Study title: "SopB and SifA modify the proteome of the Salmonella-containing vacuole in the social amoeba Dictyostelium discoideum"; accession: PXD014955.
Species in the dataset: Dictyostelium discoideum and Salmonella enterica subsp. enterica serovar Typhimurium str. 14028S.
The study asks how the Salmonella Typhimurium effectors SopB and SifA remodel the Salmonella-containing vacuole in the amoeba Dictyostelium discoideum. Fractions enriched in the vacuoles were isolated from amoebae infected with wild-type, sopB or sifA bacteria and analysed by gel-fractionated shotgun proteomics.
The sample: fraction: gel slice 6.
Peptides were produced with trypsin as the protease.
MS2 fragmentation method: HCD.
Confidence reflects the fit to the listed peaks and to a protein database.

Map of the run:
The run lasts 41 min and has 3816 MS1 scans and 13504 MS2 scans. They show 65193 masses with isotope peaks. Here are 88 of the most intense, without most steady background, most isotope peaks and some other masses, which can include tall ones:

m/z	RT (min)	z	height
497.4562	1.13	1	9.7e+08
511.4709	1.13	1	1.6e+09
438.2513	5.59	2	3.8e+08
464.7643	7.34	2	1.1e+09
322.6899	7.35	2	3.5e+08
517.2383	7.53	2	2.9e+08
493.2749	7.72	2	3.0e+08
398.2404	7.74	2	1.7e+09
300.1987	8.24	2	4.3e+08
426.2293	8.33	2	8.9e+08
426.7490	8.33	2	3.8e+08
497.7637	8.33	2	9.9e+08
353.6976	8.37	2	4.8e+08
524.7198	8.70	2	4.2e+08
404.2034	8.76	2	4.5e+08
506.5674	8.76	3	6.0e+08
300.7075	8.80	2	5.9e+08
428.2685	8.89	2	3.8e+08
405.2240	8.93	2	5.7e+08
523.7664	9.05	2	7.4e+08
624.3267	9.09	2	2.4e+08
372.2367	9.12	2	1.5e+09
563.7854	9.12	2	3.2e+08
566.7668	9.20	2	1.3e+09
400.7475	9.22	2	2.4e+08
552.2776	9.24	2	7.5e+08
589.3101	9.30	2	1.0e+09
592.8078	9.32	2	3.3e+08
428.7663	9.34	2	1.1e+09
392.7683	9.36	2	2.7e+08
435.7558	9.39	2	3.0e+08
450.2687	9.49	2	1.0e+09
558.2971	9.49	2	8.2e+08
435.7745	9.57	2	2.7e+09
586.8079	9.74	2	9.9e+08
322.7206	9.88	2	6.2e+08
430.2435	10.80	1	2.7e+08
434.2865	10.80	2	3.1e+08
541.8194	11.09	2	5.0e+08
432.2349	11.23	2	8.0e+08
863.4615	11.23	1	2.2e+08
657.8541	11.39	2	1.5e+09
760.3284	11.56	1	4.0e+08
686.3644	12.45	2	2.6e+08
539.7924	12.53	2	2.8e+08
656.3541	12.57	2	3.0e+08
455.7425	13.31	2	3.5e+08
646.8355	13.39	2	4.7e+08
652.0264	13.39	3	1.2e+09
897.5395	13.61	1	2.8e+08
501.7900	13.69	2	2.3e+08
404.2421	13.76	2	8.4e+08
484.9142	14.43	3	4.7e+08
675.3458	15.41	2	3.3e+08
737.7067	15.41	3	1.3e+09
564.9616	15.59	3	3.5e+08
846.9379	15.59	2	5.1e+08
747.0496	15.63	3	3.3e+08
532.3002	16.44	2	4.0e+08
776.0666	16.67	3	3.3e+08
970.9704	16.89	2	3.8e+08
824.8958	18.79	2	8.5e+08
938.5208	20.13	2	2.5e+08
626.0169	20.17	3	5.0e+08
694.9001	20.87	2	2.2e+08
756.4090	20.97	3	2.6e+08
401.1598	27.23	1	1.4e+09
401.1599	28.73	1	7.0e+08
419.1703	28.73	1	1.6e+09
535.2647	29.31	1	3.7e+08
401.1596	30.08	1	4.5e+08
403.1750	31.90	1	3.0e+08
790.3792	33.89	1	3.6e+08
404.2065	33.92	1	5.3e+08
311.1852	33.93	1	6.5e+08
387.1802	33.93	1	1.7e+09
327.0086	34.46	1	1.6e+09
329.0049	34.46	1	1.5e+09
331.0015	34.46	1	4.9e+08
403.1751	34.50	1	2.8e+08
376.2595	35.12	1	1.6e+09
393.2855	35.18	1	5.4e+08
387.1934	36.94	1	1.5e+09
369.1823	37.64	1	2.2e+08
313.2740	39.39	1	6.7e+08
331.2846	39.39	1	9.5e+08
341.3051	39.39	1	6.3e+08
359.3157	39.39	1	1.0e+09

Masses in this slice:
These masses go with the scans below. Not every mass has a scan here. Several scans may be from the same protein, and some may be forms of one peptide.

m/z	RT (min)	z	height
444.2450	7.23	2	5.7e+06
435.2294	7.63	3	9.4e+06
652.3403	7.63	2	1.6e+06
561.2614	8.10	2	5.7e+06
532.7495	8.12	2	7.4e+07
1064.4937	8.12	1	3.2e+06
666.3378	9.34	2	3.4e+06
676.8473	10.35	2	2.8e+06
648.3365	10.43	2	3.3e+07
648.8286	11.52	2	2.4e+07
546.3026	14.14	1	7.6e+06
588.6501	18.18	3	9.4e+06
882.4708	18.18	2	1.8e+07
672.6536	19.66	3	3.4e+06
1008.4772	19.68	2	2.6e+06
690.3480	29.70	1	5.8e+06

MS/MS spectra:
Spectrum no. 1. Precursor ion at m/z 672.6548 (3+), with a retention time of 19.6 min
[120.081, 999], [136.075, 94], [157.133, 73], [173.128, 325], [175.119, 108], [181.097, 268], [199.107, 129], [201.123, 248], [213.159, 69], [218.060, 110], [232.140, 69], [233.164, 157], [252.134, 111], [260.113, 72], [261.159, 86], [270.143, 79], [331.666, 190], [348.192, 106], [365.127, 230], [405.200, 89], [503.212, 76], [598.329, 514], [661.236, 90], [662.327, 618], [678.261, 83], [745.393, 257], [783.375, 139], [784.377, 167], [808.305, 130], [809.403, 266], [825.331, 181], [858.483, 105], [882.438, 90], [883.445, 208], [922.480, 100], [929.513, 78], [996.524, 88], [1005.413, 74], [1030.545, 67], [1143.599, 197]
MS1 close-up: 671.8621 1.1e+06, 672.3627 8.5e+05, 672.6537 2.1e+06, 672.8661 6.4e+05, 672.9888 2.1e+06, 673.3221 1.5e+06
Rank 1: C(+57.02)GFAGANFPTAIFPSM(+15.99)VGR
Conf.: 99%
Assignments: y1 +R = 175.119, y2 +G = 232.140, y6 = 662.327, y6^2+ = 331.666, y7 +F = 809.403, y7^2+ = 405.200, y8 +I = 922.480, b2 +C(+57.02)G = 218.060, b3 +F = 365.127, b7 = 678.261, b8 +F = 825.331, y6-CH4SO = 598.329, y7-CH4SO = 745.393, y8-CH4SO = 858.483, y9-CH4SO = 929.513, b7-NH3 = 661.236, b8-NH3 = 808.305, b10-H2O = 1005.413, internal PT-H2O = 181.097, internal PT = 199.107, internal IF-CO = 233.164, internal PTA-H2O = 252.134, internal IF = 261.159, internal PTA = 270.143, imm(F) = 120.081

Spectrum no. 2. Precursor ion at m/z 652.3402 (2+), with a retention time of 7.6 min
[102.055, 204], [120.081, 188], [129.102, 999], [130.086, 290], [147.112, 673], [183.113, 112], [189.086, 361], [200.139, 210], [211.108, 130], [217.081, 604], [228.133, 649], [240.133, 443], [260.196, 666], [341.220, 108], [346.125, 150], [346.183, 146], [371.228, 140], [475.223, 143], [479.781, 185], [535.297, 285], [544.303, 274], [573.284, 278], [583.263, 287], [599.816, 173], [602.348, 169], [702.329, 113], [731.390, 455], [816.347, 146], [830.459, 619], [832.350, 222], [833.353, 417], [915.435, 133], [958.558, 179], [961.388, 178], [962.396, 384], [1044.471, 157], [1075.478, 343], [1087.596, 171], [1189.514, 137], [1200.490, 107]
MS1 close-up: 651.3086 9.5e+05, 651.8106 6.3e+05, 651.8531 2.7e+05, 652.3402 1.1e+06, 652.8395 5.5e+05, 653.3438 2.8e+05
Rank 1: SEEKVENVEIK
Conf.: 99%
Assignments: y1 +K = 147.112, y2 +I = 260.196, y5 +NVE = 602.348, y6 +E = 731.390, y7 +V = 830.459, y8 +K = 958.558, y8^2+ = 479.781, y9 +E = 1087.596, y9^2+ = 544.303, b2 +SE = 217.081, b3 +E = 346.125, b5 +KV = 573.284, b6 +E = 702.329, b8 +NV = 915.435, b9 +E = 1044.471, y1-H2O = 129.102, y1-NH3 = 130.086, y3-H2O = 371.228, y9-H2O^2+ = 535.297, y10-H2O^2+ = 599.816, a2 = 189.086, imm(E) = 102.055

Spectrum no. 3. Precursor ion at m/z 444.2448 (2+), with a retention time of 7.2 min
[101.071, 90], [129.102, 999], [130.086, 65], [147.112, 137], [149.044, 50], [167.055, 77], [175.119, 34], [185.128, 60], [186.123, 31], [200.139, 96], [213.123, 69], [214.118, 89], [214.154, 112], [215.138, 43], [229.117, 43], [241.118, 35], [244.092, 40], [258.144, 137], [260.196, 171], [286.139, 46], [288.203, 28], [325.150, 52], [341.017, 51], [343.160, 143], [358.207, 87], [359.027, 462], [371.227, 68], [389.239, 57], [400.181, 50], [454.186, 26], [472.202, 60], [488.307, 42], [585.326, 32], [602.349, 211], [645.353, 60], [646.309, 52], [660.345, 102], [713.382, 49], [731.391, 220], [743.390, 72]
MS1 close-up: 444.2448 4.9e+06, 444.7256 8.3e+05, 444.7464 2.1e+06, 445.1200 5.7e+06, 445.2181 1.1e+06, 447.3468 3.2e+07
Compared with scan 2, this peptide measures about 416.19 Da lighter. The peaks in common include scan 2's y1, y2, y5 and y6. Shifted by that mass: that scan's b6 to 286.139 (b2 here).
Rank 1: (+57.02)-VENVEIK
Conf.: 85%
Also possible: none of these, probability 15%
Assignments: y1 +K = 147.112, y2 +I = 260.196, y3 +E = 389.239, y4 +V = 488.307, y5 +N = 602.349, y6 +E = 731.391, b2 +(+57.02)-VE = 286.139, b3 +N = 400.181, y1-NH3 = 130.086, y3-H2O = 371.227, y5-NH3 = 585.326, y6-H2O = 713.382, a1 = 129.102, a2 = 258.144, internal NV-CO = 186.123, internal NV = 214.118, internal VE = 229.117, internal EN = 244.092, internal ENV-H2O = 325.150, internal ENV = 343.160, internal ENVE = 472.202

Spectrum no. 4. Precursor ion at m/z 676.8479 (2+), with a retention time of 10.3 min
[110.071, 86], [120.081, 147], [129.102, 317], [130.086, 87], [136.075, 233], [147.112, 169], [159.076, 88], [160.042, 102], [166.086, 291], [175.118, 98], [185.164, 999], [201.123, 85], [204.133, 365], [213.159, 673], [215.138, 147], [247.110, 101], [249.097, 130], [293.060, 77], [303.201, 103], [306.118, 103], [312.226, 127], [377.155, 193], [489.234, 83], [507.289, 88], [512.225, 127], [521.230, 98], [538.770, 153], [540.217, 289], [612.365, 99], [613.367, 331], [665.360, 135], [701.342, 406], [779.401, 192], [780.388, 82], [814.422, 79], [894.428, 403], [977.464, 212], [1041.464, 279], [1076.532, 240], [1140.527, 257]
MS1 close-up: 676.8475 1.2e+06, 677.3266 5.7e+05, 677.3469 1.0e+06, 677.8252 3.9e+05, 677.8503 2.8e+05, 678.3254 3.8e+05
Rank 1: not identified

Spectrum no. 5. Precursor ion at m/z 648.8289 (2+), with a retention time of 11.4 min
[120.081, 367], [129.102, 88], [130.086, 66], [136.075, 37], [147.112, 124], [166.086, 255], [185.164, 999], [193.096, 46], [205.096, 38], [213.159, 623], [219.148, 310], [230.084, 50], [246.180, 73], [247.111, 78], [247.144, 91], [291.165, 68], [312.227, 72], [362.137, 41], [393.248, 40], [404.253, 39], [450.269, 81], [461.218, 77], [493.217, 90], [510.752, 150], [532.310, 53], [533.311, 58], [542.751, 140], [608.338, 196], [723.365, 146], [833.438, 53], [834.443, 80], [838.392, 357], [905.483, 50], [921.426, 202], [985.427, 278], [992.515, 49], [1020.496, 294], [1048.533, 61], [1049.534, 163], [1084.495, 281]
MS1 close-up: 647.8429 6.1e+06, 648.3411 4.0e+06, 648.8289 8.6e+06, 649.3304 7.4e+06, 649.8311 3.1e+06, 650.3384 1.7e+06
Rank 1: VIVM(+15.99)DN(+0.98)GTGFVK
Conf.: 99%
Assignments: y1 +K = 147.112, y2 +V = 246.180, y3 +F = 393.248, y4 +G = 450.269, y6 +GT = 608.338, y7 +N(+0.98) = 723.365, y8 +D = 838.392, y9 +M(+15.99) = 985.427, y9^2+ = 493.217, y10 +V = 1084.495, y10^2+ = 542.751, b2 +VI = 213.159, b3 +V = 312.227, y1-H2O = 129.102, y1-NH3 = 130.086, y5-H2O = 533.311, y9-CH4SO = 921.426, y9-CH4SO^2+ = 461.218, y10-CH4SO = 1020.496, y10-CH4SO^2+ = 510.752, a2 = 185.164, internal GF = 205.096, internal FV-CO = 219.148, internal VM(+15.99) = 247.111, internal FV = 247.144, internal VM(+15.99)D = 362.137, imm(F) = 120.081

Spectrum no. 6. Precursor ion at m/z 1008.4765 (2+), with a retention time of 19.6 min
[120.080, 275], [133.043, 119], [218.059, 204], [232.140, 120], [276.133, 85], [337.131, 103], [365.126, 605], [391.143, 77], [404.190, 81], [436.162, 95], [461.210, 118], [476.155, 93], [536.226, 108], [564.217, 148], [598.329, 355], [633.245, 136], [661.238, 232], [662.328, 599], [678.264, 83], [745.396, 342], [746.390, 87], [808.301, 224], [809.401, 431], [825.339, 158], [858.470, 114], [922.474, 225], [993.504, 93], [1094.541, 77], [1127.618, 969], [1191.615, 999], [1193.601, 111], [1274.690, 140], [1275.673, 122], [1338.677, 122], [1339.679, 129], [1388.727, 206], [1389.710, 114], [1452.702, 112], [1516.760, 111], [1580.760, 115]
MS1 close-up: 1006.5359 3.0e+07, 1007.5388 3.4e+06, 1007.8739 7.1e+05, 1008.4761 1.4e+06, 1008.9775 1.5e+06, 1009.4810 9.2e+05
Same neutral mass as scan 1, at another charge and at about the same time. Shared peaks include that scan's b2, b3, b7, b8, y2, y6, y7 and y8.
Rank 1: C(+57.02)GFAGANFPTAIFPSM(+15.99)VGR
Conf.: 99%
Assignments: y2 +GR = 232.140, y6 = 662.328, y7 +F = 809.401, y8 +I = 922.474, y9 +A = 993.504, y11 +PT = 1191.615, y12 +F = 1338.677, y13 +N = 1452.702, y15 +GA = 1580.760, b2 +C(+57.02)G = 218.059, b3 +F = 365.126, b4 +A = 436.162, b6 +GA = 564.217, b7 +N = 678.264, b8 +F = 825.339, y4-NH3 = 461.210, y6-CH4SO = 598.329, y7-CH4SO = 745.396, y11-CH4SO = 1127.618, y12-CH4SO = 1274.690, y13-CH4SO = 1388.727, b7-NH3 = 661.238, b8-NH3 = 808.301, a1 = 133.043, a3 = 337.131, a6 = 536.226, internal GFA = 276.133, imm(F) = 120.080, y12 iso1 = 1339.679

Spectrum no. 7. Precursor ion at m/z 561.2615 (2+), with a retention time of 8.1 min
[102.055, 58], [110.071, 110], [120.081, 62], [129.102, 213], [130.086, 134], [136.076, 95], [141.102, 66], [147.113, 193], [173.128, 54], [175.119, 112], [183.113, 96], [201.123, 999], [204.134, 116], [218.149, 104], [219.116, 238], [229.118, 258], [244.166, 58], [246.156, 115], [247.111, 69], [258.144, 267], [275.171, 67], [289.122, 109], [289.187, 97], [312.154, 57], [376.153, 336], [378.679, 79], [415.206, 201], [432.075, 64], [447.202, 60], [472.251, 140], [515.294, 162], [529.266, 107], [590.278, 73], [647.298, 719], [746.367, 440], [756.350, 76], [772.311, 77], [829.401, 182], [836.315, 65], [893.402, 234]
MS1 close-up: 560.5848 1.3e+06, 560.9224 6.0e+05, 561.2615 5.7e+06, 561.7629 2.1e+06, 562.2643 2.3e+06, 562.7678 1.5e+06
Rank 1: DIM(+15.99)VGD(+57.02)EAAK
Conf.: 40%
Also possible: DIM(+15.99)VGDE(+57.02)AAK, probability 35%; none of these, probability 25%
Assignments (best match): y1 +K = 147.113, y2 +A = 218.149, y3 +A = 289.187, y5 +D(+57.02)E = 590.278, y6 +G = 647.298, y7 +V = 746.367, y8 +M(+15.99) = 893.402, y8^2+ = 447.202, b2 +DI = 229.118, b3 +M(+15.99) = 376.153, y1-H2O = 129.102, y1-NH3 = 130.086, y8-CH4SO = 829.401, y8-CH4SO^2+ = 415.206, b3-CH4SO = 312.154, a2 = 201.123, internal M(+15.99)V-CO = 219.116, internal M(+15.99)V = 247.111, imm(E) = 102.055

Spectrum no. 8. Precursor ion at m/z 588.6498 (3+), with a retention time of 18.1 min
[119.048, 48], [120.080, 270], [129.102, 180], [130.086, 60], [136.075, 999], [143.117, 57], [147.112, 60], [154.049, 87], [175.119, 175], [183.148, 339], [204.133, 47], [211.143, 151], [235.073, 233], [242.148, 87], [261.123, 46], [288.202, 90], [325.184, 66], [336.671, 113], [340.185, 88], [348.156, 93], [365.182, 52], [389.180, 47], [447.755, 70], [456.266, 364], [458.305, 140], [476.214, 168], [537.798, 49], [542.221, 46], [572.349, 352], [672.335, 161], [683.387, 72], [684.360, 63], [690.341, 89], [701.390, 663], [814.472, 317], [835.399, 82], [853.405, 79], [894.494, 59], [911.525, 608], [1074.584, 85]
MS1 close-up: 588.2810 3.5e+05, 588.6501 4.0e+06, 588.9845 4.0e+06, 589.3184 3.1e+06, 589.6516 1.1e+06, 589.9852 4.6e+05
Rank 1: SM(+15.99)LQITYPLENGIIR
Conf.: 99%
Assignments: y1 +R = 175.119, y2 +I = 288.202, y4 +GI = 458.305, y5 +N = 572.349, y6 +E = 701.390, y7 +L = 814.472, y8 +P = 911.525, y8^2+ = 456.266, y9 +Y = 1074.584, y9^2+ = 537.798, b2 +SM(+15.99) = 235.073, b3 +L = 348.156, b4 +Q = 476.214, b6 +IT = 690.341, b7 +Y = 853.405, y6-H2O = 683.387, y6-NH3 = 684.360, y8-NH3 = 894.494, y8-NH3^2+ = 447.755, b6-H2O = 672.335, b7-H2O = 835.399, internal PL-CO = 183.148, internal PL = 211.143, internal LQ = 242.148, internal M(+15.99)L = 261.123, internal PLE = 340.185, internal M(+15.99)LQ = 389.180, imm(Y) = 136.075

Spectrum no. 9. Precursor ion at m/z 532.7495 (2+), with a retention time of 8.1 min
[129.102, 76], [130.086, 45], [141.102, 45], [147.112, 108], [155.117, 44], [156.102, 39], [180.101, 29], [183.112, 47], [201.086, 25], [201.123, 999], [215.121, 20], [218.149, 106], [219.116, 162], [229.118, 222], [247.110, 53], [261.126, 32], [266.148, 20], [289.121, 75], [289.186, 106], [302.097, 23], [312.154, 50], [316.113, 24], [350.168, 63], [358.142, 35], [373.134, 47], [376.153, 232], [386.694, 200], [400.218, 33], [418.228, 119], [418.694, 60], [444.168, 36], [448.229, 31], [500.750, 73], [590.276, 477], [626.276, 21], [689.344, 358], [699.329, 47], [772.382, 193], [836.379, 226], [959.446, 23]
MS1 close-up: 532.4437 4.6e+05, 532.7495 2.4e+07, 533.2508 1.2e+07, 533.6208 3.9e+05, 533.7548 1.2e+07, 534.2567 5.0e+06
Rank 1: DIM(+15.99)VGDEAAK
Conf.: 99%
Assignments: y1 +K = 147.112, y2 +A = 218.149, y3 +A = 289.186, y4 +E = 418.228, y6 +GD = 590.276, y7 +V = 689.344, y8 +M(+15.99) = 836.379, y8^2+ = 418.694, b2 +DI = 229.118, b3 +M(+15.99) = 376.153, y1-H2O = 129.102, y1-NH3 = 130.086, y4-H2O = 400.218, y8-CH4SO = 772.382, y8-CH4SO^2+ = 386.694, b3-CH4SO = 312.154, b3-H2O = 358.142, a2 = 201.123, precursor-CH4SO^2+ = 500.750, internal EA = 201.086, internal M(+15.99)V-CO = 219.116, internal M(+15.99)V = 247.110, internal IM(+15.99) = 261.126, internal GDE = 302.097, internal DEA = 316.113, internal GDEA = 373.134

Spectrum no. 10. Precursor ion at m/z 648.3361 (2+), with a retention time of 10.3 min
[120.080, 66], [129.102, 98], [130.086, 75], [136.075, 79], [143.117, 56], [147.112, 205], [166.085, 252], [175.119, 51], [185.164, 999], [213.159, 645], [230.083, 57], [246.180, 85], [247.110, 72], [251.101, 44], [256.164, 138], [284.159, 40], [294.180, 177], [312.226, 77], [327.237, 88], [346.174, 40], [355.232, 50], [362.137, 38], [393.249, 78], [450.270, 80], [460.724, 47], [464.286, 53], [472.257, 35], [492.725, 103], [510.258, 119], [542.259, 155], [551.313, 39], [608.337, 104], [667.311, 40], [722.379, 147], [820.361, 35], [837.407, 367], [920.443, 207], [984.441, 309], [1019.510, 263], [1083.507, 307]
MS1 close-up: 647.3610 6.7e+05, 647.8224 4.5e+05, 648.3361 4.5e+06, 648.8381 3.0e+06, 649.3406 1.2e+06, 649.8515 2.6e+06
Relative to scan 5, this peptide measures about 0.99 Da lighter. The peaks in common include scan 5's b2, b3, y1, y2, y3, y4 and y6. Shifted by that mass, divided by the ion's charge: that scan's y7 to 722.379, y8 to 837.407, y9 to 984.441, y9^2+ to 492.725, y10 to 1083.507.
Rank 1: VIVM(+15.99)DNGTGFVK
Conf.: 99%
Assignments: y1 +K = 147.112, y2 +V = 246.180, y3 +F = 393.249, y4 +G = 450.270, y5 +T = 551.313, y6 +G = 608.337, y7 +N = 722.379, y8 +D = 837.407, y9 +M(+15.99) = 984.441, y9^2+ = 492.725, y10 +V = 1083.507, y10^2+ = 542.259, b2 +VI = 213.159, b3 +V = 312.226, y1-H2O = 129.102, y1-NH3 = 130.086, y9-CH4SO = 920.443, y9-CH4SO^2+ = 460.724, y10-CH4SO = 1019.510, y10-CH4SO^2+ = 510.258, a2 = 185.164, internal VM(+15.99) = 247.110, internal VM(+15.99)D = 362.137, imm(F) = 120.080

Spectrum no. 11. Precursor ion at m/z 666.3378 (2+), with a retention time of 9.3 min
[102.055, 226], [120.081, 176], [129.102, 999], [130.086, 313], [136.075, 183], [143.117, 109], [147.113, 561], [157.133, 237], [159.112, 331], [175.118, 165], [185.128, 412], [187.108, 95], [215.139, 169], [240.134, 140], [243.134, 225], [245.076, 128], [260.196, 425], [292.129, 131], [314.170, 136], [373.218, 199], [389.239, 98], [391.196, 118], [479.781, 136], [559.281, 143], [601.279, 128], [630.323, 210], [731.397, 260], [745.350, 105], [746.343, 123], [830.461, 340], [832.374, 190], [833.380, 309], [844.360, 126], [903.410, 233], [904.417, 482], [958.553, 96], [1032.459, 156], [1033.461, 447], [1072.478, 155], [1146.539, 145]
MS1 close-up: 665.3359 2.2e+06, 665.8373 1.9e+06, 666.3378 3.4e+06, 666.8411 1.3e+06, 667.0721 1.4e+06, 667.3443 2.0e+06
Compared with scan 2, the neutral mass is about 28.00 Da heavier. Recurring here: scan 2's y1, y2, y6, y7, y8 and y8^2+. Moved by the same mass: that scan's b2 to 245.076, b5 to 601.279, b9 to 1072.478.
Rank 1: (+27.99)-SEEKVENVEIK
Conf.: 60%
Also possible: S(+27.99)EEKVENVEIK, probability 25%; none of these, probability 15%
Assignments (best match): y1 +K = 147.113, y2 +I = 260.196, y3 +E = 389.239, y6 +ENV = 731.397, y7 +V = 830.461, y8 +K = 958.553, y8^2+ = 479.781, b2 +(+27.99)-SE = 245.076, b5 +EKV = 601.279, b7 +EN = 844.360, b9 +VE = 1072.478, y1-H2O = 129.102, y1-NH3 = 130.086, imm(E) = 102.055

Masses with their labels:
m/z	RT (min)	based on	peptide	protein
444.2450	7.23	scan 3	(+57.02)-VENVEIK	arpB
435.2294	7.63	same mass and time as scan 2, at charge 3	SEEKVENVEIK	arpB
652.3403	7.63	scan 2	SEEKVENVEIK	arpB
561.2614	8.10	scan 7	DIM(+15.99)VGD(+57.02)EAAK (only a guess)	arpB, if the peptide is right
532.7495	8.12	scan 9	DIM(+15.99)VGDEAAK	arpB
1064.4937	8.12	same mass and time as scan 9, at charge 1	DIM(+15.99)VGDEAAK	arpB
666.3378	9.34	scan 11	(+27.99)-SEEKVENVEIK (site uncertain)	arpB
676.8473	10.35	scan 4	unlabelled	-
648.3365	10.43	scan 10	VIVM(+15.99)DNGTGFVK	arpB
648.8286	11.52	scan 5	VIVM(+15.99)DN(+0.98)GTGFVK	arpB
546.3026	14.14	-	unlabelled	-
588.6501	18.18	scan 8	SM(+15.99)LQITYPLENGIIR	arpB
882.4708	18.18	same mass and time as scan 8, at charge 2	SM(+15.99)LQITYPLENGIIR	arpB
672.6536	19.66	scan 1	C(+57.02)GFAGANFPTAIFPSM(+15.99)VGR	arpB
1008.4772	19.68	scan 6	C(+57.02)GFAGANFPTAIFPSM(+15.99)VGR	arpB
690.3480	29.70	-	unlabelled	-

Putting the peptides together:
- Scans 1, 2, 3, 5, 6, 8, 9, 10 and 11: 6 peptides of Actin-related protein 2 (arpB, O96621). These scans cover residues 6-36, 41-61 and 64-78 of its 392 residues. Scan 7 may belong here too.